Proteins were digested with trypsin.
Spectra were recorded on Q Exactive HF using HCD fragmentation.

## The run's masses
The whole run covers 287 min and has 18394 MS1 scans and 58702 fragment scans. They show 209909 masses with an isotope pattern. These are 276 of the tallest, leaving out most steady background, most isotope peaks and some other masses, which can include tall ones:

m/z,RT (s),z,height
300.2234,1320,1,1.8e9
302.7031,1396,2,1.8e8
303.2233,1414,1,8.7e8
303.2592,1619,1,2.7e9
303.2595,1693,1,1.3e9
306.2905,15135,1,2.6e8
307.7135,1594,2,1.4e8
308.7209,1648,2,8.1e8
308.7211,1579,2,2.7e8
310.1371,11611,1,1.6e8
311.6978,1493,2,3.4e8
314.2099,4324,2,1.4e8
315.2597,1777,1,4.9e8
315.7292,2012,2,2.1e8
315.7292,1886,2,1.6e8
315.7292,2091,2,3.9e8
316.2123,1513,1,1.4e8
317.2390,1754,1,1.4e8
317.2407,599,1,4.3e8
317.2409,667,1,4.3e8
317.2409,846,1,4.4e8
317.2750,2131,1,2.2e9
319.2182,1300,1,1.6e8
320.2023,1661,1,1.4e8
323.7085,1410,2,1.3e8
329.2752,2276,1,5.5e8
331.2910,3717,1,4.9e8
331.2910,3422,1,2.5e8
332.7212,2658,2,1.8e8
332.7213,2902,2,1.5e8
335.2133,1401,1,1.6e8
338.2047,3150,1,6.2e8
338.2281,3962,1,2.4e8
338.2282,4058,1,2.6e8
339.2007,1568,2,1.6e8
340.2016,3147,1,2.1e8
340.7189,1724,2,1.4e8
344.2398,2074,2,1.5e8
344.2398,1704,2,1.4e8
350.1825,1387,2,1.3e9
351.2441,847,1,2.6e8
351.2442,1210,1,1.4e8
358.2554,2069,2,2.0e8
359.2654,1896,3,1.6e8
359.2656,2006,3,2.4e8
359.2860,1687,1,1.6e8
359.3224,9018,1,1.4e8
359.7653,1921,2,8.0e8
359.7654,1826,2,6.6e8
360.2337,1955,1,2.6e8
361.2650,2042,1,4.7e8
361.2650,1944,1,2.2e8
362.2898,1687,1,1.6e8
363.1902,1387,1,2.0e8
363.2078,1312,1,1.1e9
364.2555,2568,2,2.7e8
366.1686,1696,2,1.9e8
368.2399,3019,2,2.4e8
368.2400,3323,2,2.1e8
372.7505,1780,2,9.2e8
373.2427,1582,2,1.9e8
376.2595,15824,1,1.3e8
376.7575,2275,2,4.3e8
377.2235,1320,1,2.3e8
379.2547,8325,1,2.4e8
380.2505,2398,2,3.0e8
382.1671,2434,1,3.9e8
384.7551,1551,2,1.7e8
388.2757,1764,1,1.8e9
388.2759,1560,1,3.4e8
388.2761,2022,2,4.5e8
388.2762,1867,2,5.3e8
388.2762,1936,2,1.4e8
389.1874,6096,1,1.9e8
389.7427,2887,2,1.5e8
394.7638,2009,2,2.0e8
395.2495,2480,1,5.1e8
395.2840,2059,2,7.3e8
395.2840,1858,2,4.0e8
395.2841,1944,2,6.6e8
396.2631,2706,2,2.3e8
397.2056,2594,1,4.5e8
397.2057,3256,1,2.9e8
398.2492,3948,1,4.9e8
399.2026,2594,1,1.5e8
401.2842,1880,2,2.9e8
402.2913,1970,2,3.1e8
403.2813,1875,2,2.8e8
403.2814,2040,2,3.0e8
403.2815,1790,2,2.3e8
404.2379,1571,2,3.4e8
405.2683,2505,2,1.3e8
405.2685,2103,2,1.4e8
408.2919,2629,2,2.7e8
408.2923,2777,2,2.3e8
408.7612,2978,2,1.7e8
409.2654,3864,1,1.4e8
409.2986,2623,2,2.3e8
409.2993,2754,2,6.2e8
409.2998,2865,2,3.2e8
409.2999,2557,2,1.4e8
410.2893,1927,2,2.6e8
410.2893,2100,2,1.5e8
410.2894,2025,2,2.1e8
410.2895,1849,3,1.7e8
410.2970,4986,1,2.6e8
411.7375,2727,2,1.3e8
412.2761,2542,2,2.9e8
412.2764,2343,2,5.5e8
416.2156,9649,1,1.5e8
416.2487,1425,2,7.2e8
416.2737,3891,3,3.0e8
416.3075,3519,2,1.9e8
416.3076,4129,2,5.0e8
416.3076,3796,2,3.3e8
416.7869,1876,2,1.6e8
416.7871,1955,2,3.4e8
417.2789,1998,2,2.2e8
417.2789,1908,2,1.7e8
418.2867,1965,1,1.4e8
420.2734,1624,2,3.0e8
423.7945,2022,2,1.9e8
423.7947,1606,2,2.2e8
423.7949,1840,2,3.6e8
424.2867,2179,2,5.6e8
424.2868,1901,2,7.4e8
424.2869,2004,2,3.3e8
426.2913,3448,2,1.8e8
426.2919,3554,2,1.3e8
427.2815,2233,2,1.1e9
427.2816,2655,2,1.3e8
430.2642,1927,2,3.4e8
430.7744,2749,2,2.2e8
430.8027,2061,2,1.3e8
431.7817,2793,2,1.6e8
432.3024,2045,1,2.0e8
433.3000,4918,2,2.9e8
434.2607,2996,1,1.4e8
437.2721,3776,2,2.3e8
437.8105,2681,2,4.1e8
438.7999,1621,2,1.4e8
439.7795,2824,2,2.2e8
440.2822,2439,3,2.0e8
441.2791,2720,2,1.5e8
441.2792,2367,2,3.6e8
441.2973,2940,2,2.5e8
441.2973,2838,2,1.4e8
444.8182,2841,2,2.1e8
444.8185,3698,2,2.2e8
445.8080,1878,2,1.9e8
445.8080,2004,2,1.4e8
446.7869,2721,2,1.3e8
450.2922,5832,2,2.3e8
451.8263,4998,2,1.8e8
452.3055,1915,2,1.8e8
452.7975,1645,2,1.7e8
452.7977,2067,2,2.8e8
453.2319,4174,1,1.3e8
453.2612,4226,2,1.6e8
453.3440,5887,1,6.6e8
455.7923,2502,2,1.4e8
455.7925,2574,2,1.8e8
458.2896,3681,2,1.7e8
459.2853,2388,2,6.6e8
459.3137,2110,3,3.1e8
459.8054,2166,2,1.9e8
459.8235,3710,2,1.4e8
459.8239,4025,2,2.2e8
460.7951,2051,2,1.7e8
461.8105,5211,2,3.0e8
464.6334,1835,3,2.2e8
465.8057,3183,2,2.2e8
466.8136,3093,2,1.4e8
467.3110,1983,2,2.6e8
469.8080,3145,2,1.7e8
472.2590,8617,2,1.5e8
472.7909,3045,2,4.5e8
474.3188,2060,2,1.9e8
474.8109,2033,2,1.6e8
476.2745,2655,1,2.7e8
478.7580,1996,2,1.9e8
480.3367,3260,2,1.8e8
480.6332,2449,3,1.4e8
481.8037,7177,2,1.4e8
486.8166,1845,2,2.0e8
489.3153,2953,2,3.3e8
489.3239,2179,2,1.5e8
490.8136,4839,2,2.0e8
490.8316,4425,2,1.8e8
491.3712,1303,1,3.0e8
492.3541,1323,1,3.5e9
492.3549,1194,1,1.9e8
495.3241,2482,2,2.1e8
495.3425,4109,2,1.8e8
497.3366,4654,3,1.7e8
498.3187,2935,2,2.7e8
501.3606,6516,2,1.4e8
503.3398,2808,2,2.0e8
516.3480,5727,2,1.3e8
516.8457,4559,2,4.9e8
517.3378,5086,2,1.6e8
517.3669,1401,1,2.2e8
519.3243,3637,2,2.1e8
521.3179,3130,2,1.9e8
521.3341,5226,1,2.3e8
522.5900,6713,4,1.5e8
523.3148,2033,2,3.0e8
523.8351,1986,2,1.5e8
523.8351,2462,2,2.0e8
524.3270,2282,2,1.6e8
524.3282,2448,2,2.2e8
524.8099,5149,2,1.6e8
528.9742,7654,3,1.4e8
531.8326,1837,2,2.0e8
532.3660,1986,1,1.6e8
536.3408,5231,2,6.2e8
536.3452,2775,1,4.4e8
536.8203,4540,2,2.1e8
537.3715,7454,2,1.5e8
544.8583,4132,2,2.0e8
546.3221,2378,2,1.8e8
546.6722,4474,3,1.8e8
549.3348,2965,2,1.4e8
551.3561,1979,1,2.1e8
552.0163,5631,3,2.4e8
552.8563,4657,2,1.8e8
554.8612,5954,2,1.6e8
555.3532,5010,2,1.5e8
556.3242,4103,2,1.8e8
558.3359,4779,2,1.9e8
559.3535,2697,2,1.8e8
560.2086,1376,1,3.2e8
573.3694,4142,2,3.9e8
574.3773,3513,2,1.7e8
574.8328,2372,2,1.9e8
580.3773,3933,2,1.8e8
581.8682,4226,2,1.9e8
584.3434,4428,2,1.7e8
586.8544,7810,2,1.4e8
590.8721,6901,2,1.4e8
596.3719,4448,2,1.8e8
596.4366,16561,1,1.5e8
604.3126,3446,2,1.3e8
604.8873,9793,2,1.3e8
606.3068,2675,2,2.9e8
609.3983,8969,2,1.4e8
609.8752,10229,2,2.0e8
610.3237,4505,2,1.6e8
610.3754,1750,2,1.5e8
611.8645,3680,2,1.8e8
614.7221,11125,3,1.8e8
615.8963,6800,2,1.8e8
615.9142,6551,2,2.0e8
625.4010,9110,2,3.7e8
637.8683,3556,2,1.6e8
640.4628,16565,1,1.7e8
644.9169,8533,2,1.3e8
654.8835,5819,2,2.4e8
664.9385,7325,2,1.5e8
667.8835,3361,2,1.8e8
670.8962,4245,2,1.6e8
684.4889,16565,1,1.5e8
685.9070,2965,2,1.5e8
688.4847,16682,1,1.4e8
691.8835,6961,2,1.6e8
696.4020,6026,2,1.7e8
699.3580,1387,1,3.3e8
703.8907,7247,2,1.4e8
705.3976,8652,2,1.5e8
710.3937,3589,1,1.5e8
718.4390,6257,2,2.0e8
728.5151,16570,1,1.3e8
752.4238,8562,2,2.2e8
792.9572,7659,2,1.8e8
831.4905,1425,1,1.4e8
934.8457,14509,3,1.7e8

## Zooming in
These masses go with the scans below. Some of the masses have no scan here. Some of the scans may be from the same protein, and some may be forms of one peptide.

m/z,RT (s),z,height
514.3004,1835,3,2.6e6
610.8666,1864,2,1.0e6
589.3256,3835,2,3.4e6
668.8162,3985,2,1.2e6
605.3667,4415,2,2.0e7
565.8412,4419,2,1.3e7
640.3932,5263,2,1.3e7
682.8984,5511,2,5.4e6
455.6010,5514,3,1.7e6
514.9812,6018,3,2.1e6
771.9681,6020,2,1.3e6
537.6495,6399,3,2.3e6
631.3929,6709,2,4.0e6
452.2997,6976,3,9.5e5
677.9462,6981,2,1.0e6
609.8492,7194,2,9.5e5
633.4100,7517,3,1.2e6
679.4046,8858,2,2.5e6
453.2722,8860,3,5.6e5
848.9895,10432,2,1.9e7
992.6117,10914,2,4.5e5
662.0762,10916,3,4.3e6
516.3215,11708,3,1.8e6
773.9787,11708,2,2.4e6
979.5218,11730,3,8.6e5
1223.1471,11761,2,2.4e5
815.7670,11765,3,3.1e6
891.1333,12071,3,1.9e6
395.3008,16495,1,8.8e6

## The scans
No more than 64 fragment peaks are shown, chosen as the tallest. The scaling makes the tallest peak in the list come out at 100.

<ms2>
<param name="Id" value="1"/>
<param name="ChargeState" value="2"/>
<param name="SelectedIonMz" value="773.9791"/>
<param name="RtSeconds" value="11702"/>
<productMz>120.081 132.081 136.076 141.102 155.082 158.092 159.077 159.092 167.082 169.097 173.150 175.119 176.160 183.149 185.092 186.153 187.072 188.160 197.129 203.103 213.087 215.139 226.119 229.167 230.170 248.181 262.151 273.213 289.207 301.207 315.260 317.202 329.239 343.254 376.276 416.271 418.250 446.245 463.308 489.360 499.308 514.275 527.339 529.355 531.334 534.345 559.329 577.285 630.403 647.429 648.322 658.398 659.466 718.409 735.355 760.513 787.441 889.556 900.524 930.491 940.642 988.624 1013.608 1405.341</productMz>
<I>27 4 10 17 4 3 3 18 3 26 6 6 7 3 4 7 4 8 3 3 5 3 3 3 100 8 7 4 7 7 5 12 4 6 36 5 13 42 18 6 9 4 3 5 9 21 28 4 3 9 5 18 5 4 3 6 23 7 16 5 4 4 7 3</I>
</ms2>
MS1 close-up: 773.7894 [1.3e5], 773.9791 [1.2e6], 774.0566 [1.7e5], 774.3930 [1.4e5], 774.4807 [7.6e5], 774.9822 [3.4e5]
Assignment: (tmt)-SELVELIASK(tmt)
Reliability: confident
Runners-up: -
Fragment ions: int(AS) 159.077 | tag ion 230.170 | a1 289.207 | b1 317.202 | y1 376.276 | a2 418.250 | b2 446.245 | y2 463.308 | a3 531.334 | y3 534.345 | b3 559.329 | y4-NH3 630.403 | y4 647.429 | b4 658.398 | y5 760.513 | b5 787.441 | y6 889.556 | b6 900.524 | y7 988.624 | b7 1013.608

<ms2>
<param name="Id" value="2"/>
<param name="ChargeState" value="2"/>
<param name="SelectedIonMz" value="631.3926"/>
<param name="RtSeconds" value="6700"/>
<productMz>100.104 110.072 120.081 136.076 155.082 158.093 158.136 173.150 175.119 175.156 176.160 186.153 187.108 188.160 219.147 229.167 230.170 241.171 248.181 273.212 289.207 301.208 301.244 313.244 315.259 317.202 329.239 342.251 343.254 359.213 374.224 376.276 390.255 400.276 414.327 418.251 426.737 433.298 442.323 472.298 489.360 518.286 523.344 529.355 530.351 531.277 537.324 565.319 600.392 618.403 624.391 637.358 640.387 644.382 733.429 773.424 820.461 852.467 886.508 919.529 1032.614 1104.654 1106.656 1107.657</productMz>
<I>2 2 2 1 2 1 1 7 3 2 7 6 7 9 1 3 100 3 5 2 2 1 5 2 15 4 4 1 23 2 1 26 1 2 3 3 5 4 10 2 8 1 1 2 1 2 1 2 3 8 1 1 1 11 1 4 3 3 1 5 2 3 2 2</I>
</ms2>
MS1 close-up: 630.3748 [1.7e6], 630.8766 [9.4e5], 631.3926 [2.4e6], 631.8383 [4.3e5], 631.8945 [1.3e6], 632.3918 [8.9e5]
Assignment: (tmt)-TVVDELK(tmt)
Reliability: unlikely
Runners-up: (tmt)-ATIEELK(tmt), unlikely
Fragment ions for the leading candidate: tag ion 230.170 | y1 376.276 | y2 489.360 | b3 529.355 | y3-H2O 600.392 | y3 618.403 | b4 644.382 | y4 733.429 | b5 773.424 | b6 886.508

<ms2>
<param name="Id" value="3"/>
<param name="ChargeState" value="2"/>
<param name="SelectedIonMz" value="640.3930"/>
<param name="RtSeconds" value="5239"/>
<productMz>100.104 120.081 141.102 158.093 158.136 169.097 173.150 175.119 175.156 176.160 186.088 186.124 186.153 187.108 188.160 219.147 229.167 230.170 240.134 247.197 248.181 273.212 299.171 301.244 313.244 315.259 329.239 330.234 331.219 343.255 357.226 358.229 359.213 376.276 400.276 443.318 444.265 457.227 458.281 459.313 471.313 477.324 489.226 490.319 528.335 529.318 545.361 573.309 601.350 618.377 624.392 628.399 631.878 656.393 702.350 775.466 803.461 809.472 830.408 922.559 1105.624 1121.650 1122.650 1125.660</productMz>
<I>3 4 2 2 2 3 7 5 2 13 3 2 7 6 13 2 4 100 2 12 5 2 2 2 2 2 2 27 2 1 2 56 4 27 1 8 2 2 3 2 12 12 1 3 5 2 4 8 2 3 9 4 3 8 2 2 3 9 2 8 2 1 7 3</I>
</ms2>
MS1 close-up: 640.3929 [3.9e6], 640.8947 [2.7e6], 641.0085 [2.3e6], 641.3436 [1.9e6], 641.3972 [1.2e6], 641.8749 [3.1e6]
Assignment: (tmt)-QIGQFTK(tmt)
Reliability: confident
Runners-up: -
Fragment ions: imm. F 120.081 | int(GQ-CO) 158.093 | int(GQ) 186.088 | tag ion 230.170 | int(IGQ) 299.171 | a1 330.234 | b1 358.229 | y1 376.276 | a2 443.318 | y2-H2O 459.313 | b2 471.313 | y2 477.324 | b3 528.335 | y3 624.392 | a4 628.399 | prec-NH3++ 631.878 | b4 656.393 | a5 775.466 | b5 803.461 | y5 809.472 | y6 922.559
Likely interfering peptide: (tmt)-EVDEQM(ox)LNVQNK(tmt) (3+), giving b2 458.281 | y2 490.319 | b3 573.309 | y3 618.377 | b4 702.350 | b5 830.408

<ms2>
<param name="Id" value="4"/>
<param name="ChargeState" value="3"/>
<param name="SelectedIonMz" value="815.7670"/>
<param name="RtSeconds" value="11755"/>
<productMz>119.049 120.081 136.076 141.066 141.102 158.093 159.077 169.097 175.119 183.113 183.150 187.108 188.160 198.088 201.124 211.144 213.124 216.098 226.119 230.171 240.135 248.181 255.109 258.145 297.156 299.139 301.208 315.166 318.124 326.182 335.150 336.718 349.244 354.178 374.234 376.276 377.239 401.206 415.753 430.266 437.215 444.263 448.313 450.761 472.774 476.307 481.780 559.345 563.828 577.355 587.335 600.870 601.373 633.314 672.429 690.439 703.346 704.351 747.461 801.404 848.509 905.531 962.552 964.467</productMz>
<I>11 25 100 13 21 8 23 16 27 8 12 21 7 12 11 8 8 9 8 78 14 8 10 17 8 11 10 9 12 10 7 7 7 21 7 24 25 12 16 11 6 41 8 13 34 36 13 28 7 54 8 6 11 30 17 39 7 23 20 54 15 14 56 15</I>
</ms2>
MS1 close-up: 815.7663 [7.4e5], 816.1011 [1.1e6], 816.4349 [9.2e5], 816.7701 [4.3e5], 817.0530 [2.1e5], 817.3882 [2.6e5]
Assignment: (tmt)-FVTIGTGGVTGVYYPAGGAIC(cam)R
Reliability: confident
Runners-up: -
Fragment ions: imm. F 120.081 | imm. Y 136.076 | int(GT-H2O) 141.066 | int(PA-CO) 141.102 | y1-NH3 158.093 | int(GT) 159.077 | int(PA) 169.097 | y1 175.119 | int(VT-H2O) 183.113 | int(GTG-H2O) 198.088 | int(VT) 201.124 | int(GTG) 216.098 | int(PAG) 226.119 | tag ion 230.171 | int(GVT-H2O) 240.135 | int(GVT) 258.145 | int(TGGV) 315.166 | y2-NH3 318.124 | y2 335.150 | a1 349.244 | int(PAGGA) 354.178 | b1 377.239 | y8++ 401.206 | a2 448.313 | b2 476.307 | b3-H2O 559.345 | b3 577.355 | y6 633.314 | b4-H2O 672.429 | b4 690.439 | y7 704.351 | b5 747.461 | y8 801.404 | b6 848.509 | b7 905.531 | b8 962.552 | y9 964.467

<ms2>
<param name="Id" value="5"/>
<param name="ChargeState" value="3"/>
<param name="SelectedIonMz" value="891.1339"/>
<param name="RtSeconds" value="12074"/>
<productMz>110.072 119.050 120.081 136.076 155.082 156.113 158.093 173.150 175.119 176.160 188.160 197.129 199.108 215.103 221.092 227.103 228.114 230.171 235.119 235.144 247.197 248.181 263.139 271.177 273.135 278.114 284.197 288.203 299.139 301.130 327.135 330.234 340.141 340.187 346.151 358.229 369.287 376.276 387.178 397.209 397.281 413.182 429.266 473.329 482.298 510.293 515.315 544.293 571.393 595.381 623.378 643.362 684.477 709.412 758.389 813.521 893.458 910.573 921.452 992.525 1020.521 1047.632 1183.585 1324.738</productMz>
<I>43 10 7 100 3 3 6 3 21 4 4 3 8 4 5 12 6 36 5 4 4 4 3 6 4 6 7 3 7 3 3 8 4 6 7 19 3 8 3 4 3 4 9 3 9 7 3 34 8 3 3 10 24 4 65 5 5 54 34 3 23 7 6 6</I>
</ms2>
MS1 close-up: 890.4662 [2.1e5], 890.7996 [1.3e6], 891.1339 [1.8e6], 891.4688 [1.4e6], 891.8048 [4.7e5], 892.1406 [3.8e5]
Assignment: (tmt)-QADVDYVYYGGYHPELGLILR picked at isotope +1
Reliability: confident
Runners-up: -
Fragment ions: imm. H 110.072 | imm. Y 136.076 | y1-NH3 158.093 | y1 175.119 | int(PE-CO) 199.108 | int(DV) 215.103 | int(YG) 221.092 | int(PE) 227.103 | tag ion 230.171 | int(HP) 235.119 | int(YV-CO) 235.144 | int(YV) 263.139 | y2-NH3 271.177 | int(YH-CO) 273.135 | int(YGG) 278.114 | int(LGL) 284.197 | y2 288.203 | int(YY-CO) 299.139 | int(YH) 301.130 | int(YY) 327.135 | a1 330.234 | int(PEL) 340.187 | b1 358.229 | int(PELG) 397.209 | int(LGLI) 397.281 | b2 429.266 | int(PELGL) 510.293 | y9-H2O++ 515.315 | b3 544.293 | y5 571.393 | int(PELGLI) 623.378 | b4 643.362 | y6 684.477 | b5 758.389 | y7 813.521 | a6 893.458 | y8 910.573 | b6 921.452 | a7 992.525 | b7 1020.521 | y9 1047.632 | b8 1183.585 | y12 1324.738

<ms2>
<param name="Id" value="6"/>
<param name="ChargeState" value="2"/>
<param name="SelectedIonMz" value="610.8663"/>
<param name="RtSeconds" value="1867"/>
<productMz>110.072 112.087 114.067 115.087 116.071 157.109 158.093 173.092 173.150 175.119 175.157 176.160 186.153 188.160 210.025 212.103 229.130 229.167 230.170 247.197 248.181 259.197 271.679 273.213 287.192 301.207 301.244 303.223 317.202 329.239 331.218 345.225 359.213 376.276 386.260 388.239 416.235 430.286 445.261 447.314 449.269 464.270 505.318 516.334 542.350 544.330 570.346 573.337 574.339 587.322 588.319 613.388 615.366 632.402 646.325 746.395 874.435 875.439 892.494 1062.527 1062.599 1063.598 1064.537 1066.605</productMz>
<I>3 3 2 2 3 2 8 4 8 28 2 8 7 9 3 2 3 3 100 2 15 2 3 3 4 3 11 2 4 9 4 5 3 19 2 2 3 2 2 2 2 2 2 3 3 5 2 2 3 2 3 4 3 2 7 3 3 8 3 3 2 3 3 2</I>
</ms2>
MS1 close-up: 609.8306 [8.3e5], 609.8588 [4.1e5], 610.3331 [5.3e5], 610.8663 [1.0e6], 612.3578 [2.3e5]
Assignment: (tmt)-VTNATEK(tmt)
Reliability: confident
Runners-up: -
Fragment ions: tag ion 230.170 | a1 301.244 | b1 329.239 | y1 376.276 | b2 430.286 | y2 505.318 | a3 516.334 | b3 544.330 | b4 615.366 | y6 892.494

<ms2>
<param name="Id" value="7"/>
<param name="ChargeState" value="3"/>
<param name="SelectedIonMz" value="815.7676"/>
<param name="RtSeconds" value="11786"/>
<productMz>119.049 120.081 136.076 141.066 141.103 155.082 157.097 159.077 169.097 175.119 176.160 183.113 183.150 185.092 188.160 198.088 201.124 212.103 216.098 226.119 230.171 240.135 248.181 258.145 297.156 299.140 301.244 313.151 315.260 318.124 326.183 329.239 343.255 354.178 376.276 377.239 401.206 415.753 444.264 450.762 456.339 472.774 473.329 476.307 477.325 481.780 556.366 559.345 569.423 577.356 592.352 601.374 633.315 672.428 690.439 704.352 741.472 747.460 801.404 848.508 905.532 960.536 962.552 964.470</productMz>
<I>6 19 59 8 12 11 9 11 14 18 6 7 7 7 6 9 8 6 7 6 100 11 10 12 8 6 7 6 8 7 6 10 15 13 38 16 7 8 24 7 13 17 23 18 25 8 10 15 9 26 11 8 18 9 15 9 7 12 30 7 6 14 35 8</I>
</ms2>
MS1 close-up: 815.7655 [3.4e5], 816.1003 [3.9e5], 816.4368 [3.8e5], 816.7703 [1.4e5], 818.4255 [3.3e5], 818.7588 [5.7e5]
The same precursor as scan 4. Recurring here: scan 4's b7, b8, y1, y6, y7, y8, y8++ and y9.
Assignment: (tmt)-FVTIGTGGVTGVYYPAGGAIC(cam)R
Reliability: confident
Runners-up: -
Fragment ions: imm. F 120.081 | imm. Y 136.076 | y1 175.119 | int(GTG-H2O) 198.088 | int(GTG) 216.098 | int(PAG) 226.119 | tag ion 230.171 | int(GVT-H2O) 240.135 | int(GVT) 258.145 | y2-NH3 318.124 | int(PAGGA) 354.178 | b1 377.239 | y8++ 401.206 | b2 476.307 | b3-H2O 559.345 | b3 577.356 | y6 633.315 | b4-H2O 672.428 | b4 690.439 | y7 704.352 | b5 747.460 | y8 801.404 | b6 848.508 | b7 905.532 | b8 962.552 | y9 964.470

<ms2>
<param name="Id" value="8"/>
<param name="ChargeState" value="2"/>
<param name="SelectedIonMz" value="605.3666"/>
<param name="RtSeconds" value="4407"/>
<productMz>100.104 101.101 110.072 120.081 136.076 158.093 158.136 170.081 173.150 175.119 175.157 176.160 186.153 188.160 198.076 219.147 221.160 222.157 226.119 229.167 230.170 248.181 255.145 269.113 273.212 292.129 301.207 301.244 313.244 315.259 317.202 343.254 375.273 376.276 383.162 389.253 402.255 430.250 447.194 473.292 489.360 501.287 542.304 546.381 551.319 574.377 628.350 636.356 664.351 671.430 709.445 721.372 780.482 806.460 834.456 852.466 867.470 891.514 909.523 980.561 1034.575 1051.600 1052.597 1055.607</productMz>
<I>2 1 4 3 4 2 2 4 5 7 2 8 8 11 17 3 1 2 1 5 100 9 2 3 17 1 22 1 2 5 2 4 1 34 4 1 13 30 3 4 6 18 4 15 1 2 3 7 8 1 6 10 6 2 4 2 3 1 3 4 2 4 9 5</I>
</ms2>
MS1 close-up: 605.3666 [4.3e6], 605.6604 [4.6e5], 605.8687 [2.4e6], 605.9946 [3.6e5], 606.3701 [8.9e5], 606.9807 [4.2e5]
Assignment: (tmt)-AEAYGLK(tmt)
Reliability: confident
Runners-up: -
Fragment ions: imm. Y 136.076 | tag ion 230.170 | a1 273.212 | int(AYG) 292.129 | b1 301.207 | y1 376.276 | a2 402.255 | b2 430.250 | a3 473.292 | y2 489.360 | b3 501.287 | y3 546.381 | a4 636.356 | b4 664.351 | y4 709.445 | b5 721.372 | y5 780.482 | a6 806.460 | b6 834.456 | y6-H2O 891.514 | y6 909.523

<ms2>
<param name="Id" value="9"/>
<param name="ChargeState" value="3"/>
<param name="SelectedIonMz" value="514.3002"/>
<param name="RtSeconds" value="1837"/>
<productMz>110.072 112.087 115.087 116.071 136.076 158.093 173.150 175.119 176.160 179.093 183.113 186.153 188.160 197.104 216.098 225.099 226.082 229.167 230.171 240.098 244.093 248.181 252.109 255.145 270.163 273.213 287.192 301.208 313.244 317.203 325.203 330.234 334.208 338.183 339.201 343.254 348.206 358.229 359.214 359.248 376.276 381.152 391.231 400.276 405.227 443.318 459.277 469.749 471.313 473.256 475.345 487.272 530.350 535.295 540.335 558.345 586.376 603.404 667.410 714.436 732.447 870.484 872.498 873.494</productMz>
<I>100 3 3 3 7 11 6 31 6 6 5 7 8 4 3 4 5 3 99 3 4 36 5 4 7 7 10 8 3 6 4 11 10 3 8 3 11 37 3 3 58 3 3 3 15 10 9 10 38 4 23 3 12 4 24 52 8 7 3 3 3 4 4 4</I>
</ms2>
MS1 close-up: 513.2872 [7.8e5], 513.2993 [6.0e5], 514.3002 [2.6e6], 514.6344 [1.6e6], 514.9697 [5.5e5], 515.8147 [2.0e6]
Assignment: (tmt)-GALSHNEQVK(tmt)
Reliability: confident
Runners-up: -
Fragment ions: imm. H 110.072 | int(SH-CO) 197.104 | int(NE-CO) 216.098 | int(SH) 225.099 | int(NE-H2O) 226.082 | tag ion 230.171 | int(NE) 244.093 | int(HN) 252.109 | b1 287.192 | a2 330.234 | int(LSH) 338.183 | b5-H2O++ 339.201 | b5++ 348.206 | b2 358.229 | y1-NH3 359.248 | y1 376.276 | int(HNE) 381.152 | b6++ 405.227 | a3 443.318 | b7++ 469.749 | b3 471.313 | y2 475.345 | a4 530.350 | b4-H2O 540.335 | b4 558.345 | y3-NH3 586.376 | y3 603.404 | y4-H2O 714.436 | y4 732.447

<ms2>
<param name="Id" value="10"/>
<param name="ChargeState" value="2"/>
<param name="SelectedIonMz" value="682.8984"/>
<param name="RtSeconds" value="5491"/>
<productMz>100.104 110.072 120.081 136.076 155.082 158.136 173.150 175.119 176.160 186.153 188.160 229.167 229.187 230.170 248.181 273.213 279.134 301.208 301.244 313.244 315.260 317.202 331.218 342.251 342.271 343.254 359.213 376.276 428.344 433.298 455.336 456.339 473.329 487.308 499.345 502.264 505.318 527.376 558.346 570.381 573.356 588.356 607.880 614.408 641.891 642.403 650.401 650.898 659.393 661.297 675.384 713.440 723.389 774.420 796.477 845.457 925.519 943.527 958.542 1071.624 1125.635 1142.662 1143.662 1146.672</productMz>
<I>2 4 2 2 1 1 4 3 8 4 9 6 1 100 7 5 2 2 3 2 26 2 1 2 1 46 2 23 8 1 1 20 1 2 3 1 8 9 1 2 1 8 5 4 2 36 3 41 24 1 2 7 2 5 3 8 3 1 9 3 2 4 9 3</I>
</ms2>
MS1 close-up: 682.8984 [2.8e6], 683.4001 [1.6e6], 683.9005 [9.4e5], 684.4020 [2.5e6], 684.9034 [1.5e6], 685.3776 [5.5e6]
Assignment: (tmt)-IIADAM(ox)EK(tmt)
Reliability: confident
Runners-up: -
Fragment ions: tag ion 230.170 | a1 315.260 | b1 343.254 | y1 376.276 | a2 428.344 | b2 456.339 | y2-H2O 487.308 | y2 505.318 | b3 527.376 | y3-CH4SO 588.356 | a4 614.408 | b4 642.403 | prec-CH4SO++ 650.898 | y4-CH4SO 659.393 | b5 713.440 | y4 723.389 | y5-CH4SO 774.420 | b6-CH4SO 796.477 | y6-CH4SO 845.457 | b7-CH4SO 925.519 | y7-CH4SO 958.542

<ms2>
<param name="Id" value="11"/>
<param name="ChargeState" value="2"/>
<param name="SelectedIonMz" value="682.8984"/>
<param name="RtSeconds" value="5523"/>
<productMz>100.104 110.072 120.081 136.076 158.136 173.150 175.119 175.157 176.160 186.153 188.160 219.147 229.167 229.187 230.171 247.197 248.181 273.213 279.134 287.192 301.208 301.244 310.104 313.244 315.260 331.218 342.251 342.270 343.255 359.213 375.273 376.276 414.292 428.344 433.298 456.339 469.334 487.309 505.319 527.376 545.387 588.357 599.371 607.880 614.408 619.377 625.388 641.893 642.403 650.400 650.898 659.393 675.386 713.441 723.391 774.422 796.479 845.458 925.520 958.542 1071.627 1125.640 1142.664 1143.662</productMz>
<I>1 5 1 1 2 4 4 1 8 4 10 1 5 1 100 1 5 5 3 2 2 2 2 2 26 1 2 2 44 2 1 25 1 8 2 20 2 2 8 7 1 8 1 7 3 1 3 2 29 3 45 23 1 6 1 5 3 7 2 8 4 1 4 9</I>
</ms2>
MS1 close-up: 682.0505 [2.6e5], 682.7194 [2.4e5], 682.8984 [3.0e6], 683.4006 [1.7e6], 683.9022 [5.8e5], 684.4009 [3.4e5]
The same precursor as scan 10. Recurring here: scan 10's b1, b2, b3, b4, b5, y1, y2 and y4.
Assignment: (tmt)-IIADAM(ox)EK(tmt)
Reliability: confident
Runners-up: -
Fragment ions: tag ion 230.171 | a1 315.260 | b1 343.255 | y1 376.276 | a2 428.344 | b2 456.339 | y2-H2O 487.309 | y2 505.319 | b3 527.376 | y3-CH4SO 588.357 | a4 614.408 | b4 642.403 | prec-CH4SO++ 650.898 | y4-CH4SO 659.393 | b5 713.441 | y4 723.391 | y5-CH4SO 774.422 | b6-CH4SO 796.479 | y6-CH4SO 845.458 | b7-CH4SO 925.520 | y7-CH4SO 958.542

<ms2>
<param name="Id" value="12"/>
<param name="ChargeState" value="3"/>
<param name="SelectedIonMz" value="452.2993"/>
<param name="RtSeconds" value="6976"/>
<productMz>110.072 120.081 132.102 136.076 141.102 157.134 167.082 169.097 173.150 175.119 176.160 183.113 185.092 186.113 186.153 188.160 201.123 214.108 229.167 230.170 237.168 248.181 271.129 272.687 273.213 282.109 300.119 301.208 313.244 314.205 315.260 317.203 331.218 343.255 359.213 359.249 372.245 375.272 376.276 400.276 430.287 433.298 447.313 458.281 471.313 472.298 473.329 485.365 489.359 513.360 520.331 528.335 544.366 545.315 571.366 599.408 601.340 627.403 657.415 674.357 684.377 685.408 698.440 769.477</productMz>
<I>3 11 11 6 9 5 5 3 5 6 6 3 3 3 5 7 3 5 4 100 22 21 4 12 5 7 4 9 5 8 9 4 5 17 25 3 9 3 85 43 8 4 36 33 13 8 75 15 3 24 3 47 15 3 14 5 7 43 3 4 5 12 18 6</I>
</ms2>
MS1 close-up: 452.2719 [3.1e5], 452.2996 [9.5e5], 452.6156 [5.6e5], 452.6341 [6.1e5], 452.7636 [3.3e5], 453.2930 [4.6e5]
Assignment: (tmt)-AAVGVAALPK(tmt)
Reliability: confident
Runners-up: -
Fragment ions: tag ion 230.170 | y2++ 237.168 | a1 273.213 | b1 301.208 | y1-NH3 359.249 | b2 372.245 | y1 376.276 | b3 471.313 | y2 473.329 | b4 528.335 | a5 599.408 | b5 627.403 | b6 698.440 | b7 769.477

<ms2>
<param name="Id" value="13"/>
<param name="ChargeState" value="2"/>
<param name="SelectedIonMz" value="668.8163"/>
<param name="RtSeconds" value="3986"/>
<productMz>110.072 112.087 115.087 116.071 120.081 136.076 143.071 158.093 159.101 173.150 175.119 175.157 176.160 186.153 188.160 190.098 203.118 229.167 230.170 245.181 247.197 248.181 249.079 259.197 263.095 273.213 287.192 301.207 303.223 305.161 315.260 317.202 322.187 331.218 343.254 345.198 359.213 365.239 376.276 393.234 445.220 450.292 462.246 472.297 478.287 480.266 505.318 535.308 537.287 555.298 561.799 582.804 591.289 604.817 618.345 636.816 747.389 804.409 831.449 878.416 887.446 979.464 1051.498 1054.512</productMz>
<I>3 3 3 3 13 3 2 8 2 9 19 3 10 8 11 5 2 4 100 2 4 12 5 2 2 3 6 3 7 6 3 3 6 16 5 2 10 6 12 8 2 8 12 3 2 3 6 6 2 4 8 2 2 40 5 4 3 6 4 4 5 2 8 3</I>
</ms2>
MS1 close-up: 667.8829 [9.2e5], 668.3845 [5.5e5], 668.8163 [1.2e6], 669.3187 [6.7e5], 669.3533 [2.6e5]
Assignment: (tmt)-TFGM(ox)EGM(ox)FR
Reliability: possible
Runners-up: -
Fragment ions: imm. R-NH3 112.087 | imm. F 120.081 | y1-NH3 158.093 | y1 175.119 | tag ion 230.170 | a1 303.223 | y2-NH3 305.161 | y2 322.187 | b1 331.218 | a2 450.292 | y4-CH4SO 462.246 | b2 478.287 | b3 535.308 | y5-CH4SO 591.289 | b4-CH4SO 618.345 | prec-CH4SO++ 636.816 | b5-CH4SO 747.389 | b6-CH4SO 804.409

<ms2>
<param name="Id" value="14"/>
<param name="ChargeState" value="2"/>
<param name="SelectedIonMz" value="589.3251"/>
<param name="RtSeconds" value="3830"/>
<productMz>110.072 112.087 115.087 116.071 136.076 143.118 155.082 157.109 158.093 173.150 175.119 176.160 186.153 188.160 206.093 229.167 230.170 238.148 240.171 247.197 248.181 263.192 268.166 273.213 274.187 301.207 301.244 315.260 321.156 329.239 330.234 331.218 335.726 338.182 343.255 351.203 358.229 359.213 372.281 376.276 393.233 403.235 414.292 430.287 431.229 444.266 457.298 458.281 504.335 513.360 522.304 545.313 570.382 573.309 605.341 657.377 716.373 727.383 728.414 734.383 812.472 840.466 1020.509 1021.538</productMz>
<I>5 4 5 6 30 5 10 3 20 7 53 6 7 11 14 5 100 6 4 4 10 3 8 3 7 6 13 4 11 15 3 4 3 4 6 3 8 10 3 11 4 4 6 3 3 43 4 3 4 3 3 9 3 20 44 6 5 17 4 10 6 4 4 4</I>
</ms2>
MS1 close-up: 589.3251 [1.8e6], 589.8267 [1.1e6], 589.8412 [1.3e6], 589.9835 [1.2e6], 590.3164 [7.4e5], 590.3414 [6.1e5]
Assignment: (tmt)-VDEPGIYR
Reliability: confident
Runners-up: -
Fragment ions: imm. R-NH3 112.087 | imm. Y 136.076 | int(PG) 155.082 | y1-H2O 157.109 | y1-NH3 158.093 | y1 175.119 | tag ion 230.170 | int(PGI) 268.166 | a1 301.244 | y2-NH3 321.156 | b1 329.239 | y2 338.182 | int(PGIY) 431.229 | b2 444.266 | a3 545.313 | b3 573.309 | y5 605.341 | y6-H2O 716.373 | b5 727.383 | y6 734.383 | a6 812.472 | b6 840.466

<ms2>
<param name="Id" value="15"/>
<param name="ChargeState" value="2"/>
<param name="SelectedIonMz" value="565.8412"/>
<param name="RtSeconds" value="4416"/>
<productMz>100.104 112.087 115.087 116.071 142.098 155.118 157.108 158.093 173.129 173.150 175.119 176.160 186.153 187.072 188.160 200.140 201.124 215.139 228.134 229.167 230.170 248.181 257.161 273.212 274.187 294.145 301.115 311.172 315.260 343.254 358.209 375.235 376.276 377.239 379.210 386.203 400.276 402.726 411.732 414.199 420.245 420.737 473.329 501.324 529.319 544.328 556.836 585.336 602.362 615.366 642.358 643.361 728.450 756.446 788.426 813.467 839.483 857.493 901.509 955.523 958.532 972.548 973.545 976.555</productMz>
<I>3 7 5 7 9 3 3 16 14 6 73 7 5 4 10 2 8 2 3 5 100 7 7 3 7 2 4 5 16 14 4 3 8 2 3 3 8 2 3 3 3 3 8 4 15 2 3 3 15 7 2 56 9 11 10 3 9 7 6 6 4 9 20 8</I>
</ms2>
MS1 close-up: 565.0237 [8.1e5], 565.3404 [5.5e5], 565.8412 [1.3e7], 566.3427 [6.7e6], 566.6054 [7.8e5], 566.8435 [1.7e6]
Assignment: (tmt)-IGENITVR
Reliability: confident
Runners-up: -
Fragment ions: imm. R-NH3 112.087 | y1-H2O 157.108 | y1-NH3 158.093 | int(TV-CO) 173.129 | y1 175.119 | int(GE) 187.072 | int(NI-CO) 200.140 | int(TV) 201.124 | int(IT) 215.139 | int(NI) 228.134 | tag ion 230.170 | y2-NH3 257.161 | y2 274.187 | int(GEN) 301.115 | a1 315.260 | b1 343.254 | y3-NH3 358.209 | y3 375.235 | y7-NH3++ 386.203 | b2 400.276 | int(GENI) 414.199 | a3 501.324 | b3 529.319 | prec-H2O++ 556.836 | y5-NH3 585.336 | y5 602.362 | a4 615.366 | b4 643.361 | a5 728.450 | b5 756.446 | y7 788.426 | b6-H2O 839.483 | b6 857.493

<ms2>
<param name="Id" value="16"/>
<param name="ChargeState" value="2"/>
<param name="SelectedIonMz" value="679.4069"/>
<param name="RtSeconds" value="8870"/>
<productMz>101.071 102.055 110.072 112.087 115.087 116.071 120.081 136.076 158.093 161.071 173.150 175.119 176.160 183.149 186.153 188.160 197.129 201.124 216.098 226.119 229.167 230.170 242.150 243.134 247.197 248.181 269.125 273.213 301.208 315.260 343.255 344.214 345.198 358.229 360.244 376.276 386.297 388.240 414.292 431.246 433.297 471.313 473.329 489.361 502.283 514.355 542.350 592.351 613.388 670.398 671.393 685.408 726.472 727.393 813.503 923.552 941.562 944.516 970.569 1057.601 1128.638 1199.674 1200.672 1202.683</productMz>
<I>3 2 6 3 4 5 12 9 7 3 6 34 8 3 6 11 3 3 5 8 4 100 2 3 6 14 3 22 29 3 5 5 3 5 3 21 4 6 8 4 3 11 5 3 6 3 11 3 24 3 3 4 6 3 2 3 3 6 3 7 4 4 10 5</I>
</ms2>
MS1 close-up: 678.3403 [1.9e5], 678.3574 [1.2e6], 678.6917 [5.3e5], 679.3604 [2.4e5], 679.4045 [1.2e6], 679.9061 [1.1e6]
Assignment: (tmt)-ALGAALSQIER
Reliability: confident
Runners-up: -
Fragment ions: imm. Q 101.071 | imm. E 102.055 | imm. R-NH3 112.087 | y1-NH3 158.093 | y1 175.119 | tag ion 230.170 | int(LGA) 242.150 | a1 273.213 | b1 301.208 | a2 386.297 | b2 414.292 | b3 471.313 | a4 514.355 | b4 542.350 | b5 613.388 | prec-H2O++ 670.398 | b6 726.472 | b7 813.503 | b8-H2O 923.552 | b8 941.562 | y9 944.516 | y10 1057.601

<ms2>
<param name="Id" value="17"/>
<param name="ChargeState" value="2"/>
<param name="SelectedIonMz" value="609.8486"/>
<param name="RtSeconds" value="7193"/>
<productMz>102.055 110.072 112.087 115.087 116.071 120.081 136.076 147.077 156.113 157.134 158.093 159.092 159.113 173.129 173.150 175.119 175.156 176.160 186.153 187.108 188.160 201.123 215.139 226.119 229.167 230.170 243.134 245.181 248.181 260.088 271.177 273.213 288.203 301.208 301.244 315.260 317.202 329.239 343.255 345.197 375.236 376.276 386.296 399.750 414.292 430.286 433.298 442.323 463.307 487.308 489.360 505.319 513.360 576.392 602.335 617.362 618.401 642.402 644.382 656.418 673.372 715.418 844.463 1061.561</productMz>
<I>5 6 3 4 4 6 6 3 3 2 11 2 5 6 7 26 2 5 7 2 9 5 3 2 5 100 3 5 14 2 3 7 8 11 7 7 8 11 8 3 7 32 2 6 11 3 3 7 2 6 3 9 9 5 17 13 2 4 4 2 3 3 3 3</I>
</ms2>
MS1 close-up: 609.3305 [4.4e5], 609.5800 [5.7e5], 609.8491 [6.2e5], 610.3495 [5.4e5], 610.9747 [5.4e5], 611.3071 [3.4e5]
Assignment: (tmt)-LSGDLESLR
Reliability: confident
Runners-up: -
Fragment ions: imm. E 102.055 | imm. R-NH3 112.087 | y1-NH3 158.093 | y1 175.119 | tag ion 230.170 | int(SGD) 260.088 | y2-NH3 271.177 | y2 288.203 | a1 315.260 | b1 343.255 | y3 375.236 | b2 430.286 | b3 487.308 | b4 602.335 | y5 617.362 | b5 715.418 | b6 844.463

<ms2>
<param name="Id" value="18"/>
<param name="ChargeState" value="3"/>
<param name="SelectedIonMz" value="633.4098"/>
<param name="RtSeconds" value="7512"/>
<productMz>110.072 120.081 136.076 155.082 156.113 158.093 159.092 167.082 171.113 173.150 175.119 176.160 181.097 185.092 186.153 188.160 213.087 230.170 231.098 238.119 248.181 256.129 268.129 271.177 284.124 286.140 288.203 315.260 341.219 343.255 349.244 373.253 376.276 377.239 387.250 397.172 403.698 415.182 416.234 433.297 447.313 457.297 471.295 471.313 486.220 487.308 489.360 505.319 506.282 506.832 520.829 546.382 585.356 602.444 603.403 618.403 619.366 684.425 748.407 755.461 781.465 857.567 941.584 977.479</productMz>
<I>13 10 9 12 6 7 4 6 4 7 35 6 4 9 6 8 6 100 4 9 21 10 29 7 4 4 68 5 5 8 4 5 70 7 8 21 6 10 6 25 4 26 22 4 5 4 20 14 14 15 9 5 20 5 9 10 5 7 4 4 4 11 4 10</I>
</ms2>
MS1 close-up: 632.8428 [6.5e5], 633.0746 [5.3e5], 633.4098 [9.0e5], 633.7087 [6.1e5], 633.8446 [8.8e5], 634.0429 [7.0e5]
Assignment: (tmt)-GEK(tmt)PAVPSAILK(tmt) picked at isotope +1
Reliability: confident
Runners-up: -
Fragment ions: tag ion 230.170 | y1 376.276 | b3++ 387.250 | b2 416.234 | b5++ 471.295 | y2 489.360 | b6++ 520.829 | y3 602.444 | y6 857.567 | b5 941.584

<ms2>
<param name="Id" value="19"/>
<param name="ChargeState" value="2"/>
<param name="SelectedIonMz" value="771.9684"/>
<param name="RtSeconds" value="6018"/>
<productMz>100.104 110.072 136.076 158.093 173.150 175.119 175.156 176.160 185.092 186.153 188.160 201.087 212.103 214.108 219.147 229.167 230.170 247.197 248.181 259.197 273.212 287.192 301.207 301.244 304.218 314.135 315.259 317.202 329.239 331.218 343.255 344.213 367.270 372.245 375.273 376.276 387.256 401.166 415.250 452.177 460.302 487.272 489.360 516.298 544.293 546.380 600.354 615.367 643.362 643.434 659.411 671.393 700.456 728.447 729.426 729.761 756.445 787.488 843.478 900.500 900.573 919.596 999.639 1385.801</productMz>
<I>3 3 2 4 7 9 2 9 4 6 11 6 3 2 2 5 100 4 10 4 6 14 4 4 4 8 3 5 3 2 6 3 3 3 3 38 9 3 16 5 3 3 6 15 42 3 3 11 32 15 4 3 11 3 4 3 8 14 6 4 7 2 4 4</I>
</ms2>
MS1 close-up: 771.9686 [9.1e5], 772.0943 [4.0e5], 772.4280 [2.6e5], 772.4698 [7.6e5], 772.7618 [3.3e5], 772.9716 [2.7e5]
Assignment: (tmt)-GQEVISGPGLK(tmt)
Reliability: confident
Runners-up: -
Fragment ions: int(GPG) 212.103 | tag ion 230.170 | a1 259.197 | b1 287.192 | y1 376.276 | a2 387.256 | b2 415.250 | y2 489.360 | a3 516.298 | b3 544.293 | y3 546.380 | a4 615.367 | b4 643.362 | y4 643.434 | y5 700.456 | a5 728.447 | b5 756.445 | y6 787.488 | b6 843.478 | b7 900.500 | y7 900.573 | y8 999.639

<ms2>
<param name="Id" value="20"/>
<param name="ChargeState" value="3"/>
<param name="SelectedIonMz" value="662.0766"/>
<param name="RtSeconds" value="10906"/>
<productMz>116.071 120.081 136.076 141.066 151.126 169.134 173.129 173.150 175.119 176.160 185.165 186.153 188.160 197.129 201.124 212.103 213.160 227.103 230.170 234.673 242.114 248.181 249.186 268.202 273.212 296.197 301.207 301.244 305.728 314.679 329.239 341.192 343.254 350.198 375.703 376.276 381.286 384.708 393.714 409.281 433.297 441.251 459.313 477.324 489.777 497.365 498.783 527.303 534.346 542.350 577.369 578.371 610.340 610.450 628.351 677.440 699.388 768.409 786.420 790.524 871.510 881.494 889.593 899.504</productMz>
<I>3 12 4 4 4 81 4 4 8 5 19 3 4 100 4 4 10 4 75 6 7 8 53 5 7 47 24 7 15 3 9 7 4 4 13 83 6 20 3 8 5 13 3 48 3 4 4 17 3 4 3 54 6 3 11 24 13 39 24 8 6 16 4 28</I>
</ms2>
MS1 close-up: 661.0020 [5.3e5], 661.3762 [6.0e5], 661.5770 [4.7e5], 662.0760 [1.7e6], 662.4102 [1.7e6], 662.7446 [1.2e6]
Assignment: (tmt)-APETASIPVVIVTTK(tmt)
Reliability: confident
Runners-up: -
Fragment ions: tag ion 230.170 | a1 273.212 | int(PVV) 296.197 | b1 301.207 | y1 376.276 | int(IPVV) 409.281 | y2-H2O 459.313 | y2 477.324 | b3 527.303 | y3 578.371 | b4-H2O 610.340 | b4 628.351 | y4 677.440 | b5 699.388 | b6-H2O 768.409 | b6 786.420 | y5 790.524 | a7 871.510 | b7-H2O 881.494 | y6 889.593 | b7 899.504

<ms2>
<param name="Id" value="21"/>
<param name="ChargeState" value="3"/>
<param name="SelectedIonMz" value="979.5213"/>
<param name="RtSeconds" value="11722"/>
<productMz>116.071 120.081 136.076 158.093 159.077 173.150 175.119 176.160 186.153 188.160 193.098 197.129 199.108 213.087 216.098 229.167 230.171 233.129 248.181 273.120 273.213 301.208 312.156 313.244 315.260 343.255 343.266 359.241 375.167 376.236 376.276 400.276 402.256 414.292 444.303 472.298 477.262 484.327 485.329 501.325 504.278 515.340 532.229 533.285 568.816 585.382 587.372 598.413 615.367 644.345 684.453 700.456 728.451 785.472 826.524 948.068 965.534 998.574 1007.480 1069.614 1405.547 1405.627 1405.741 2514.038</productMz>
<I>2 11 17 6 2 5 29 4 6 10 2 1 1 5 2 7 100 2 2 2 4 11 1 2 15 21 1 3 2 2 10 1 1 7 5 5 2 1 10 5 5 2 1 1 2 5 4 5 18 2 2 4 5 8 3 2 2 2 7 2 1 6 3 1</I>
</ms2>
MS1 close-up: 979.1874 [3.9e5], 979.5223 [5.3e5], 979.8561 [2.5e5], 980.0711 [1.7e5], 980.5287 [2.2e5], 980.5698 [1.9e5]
Assignment: (tmt)-ITGNIGYTNFFGGK(tmt)PYNELTDR picked at isotope +1
Reliability: probable
Runners-up: -
Fragment ions: imm. F 120.081 | imm. Y 136.076 | y1-NH3 158.093 | y1 175.119 | tag ion 230.171 | y2-NH3 273.120 | a1 315.260 | b1 343.255 | int(PYN) 375.167 | b2 444.303 | b3 501.325 | y4 504.278 | a4 587.372 | b4 615.367 | a5 700.456 | b5 728.451 | b6 785.472 | y8 1007.480

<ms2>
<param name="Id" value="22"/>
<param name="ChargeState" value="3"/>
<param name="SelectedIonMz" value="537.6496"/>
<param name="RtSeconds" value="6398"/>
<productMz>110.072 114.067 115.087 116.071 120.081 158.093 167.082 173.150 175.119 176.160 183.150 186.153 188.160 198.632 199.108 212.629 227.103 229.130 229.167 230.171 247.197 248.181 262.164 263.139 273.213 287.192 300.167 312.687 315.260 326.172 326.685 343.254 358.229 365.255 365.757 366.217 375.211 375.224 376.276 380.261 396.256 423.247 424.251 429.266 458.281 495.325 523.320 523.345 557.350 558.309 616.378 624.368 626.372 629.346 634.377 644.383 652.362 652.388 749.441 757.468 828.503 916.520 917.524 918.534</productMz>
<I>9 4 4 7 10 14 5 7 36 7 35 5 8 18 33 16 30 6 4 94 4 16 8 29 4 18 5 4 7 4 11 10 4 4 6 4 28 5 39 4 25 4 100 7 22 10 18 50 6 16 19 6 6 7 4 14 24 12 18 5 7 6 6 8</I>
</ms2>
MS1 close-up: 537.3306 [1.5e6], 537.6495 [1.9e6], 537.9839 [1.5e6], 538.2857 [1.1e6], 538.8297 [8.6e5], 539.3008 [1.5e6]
Assignment: (tmt)-GHVEPLPEFK(tmt)
Reliability: confident
Runners-up: -
Fragment ions: imm. H 110.072 | imm. F 120.081 | int(EP-CO) 199.108 | b2++ 212.629 | int(EP) 227.103 | tag ion 230.171 | b3++ 262.164 | b1 287.192 | int(VEP) 326.172 | b4++ 326.685 | y4-H2O++ 366.217 | b5++ 375.211 | y4++ 375.224 | y1 376.276 | a2 396.256 | b2 424.251 | a3 495.325 | b3 523.320 | y2 523.345 | a4 624.368 | y3-H2O 634.377 | b4 652.362 | y3 652.388 | y4 749.441
Likely interfering peptide: (tmt)-LDVSLAAR (2+), giving y1 175.119 | b2 458.281 | b3 557.350 | y6 616.378 | b4 644.383 | b5 757.468 | b6 828.503

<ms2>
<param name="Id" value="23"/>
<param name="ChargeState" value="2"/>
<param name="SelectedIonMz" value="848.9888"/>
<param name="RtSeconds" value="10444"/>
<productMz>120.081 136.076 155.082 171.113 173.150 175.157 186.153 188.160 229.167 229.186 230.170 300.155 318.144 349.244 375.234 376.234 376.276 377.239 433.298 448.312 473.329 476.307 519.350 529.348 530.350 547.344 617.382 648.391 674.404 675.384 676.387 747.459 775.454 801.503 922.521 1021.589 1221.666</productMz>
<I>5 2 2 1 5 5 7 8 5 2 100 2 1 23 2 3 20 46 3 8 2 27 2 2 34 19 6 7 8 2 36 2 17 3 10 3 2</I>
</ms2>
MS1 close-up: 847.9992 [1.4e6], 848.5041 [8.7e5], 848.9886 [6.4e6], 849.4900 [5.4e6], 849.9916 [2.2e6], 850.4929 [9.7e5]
Assignment: (tmt)-VFAEMMRLNK(tmt)
Reliability: possible
Runners-up: -
Fragment ions: imm. F 120.081 | tag ion 230.170 | y1 376.276 | a2 448.312 | b2 476.307 | a3 519.350 | b3 547.344 | a4 648.391 | b4 676.387 | y6 1021.589 | y8 1221.666

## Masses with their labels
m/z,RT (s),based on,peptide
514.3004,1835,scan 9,(tmt)-GALSHNEQVK(tmt)
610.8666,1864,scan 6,(tmt)-VTNATEK(tmt)
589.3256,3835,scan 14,(tmt)-VDEPGIYR
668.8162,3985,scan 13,(tmt)-TFGM(ox)EGM(ox)FR (uncertain)
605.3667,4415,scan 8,(tmt)-AEAYGLK(tmt)
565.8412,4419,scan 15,(tmt)-IGENITVR
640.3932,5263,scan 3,(tmt)-QIGQFTK(tmt)
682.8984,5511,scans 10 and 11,(tmt)-IIADAM(ox)EK(tmt)
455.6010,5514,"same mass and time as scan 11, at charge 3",(tmt)-IIADAM(ox)EK(tmt)
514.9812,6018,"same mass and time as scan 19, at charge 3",(tmt)-GQEVISGPGLK(tmt)
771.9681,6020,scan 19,(tmt)-GQEVISGPGLK(tmt)
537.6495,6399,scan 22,(tmt)-GHVEPLPEFK(tmt)
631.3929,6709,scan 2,(tmt)-TVVDELK(tmt) (only a guess)
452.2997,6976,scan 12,(tmt)-AAVGVAALPK(tmt)
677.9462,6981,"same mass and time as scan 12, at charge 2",(tmt)-AAVGVAALPK(tmt)
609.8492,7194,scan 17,(tmt)-LSGDLESLR
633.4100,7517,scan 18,(tmt)-GEK(tmt)PAVPSAILK(tmt) picked at isotope +1
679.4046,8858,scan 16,(tmt)-ALGAALSQIER
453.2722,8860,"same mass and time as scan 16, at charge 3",(tmt)-ALGAALSQIER
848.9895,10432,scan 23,(tmt)-VFAEMMRLNK(tmt) (uncertain)
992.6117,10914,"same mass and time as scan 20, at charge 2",(tmt)-APETASIPVVIVTTK(tmt)
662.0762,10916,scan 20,(tmt)-APETASIPVVIVTTK(tmt)
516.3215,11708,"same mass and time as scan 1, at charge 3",(tmt)-SELVELIASK(tmt)
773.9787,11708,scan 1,(tmt)-SELVELIASK(tmt)
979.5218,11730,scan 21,(tmt)-ITGNIGYTNFFGGK(tmt)PYNELTDR picked at isotope +1
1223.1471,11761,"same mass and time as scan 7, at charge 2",(tmt)-FVTIGTGGVTGVYYPAGGAIC(cam)R
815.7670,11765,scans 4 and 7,(tmt)-FVTIGTGGVTGVYYPAGGAIC(cam)R
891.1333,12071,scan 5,(tmt)-QADVDYVYYGGYHPELGLILR picked at isotope +1
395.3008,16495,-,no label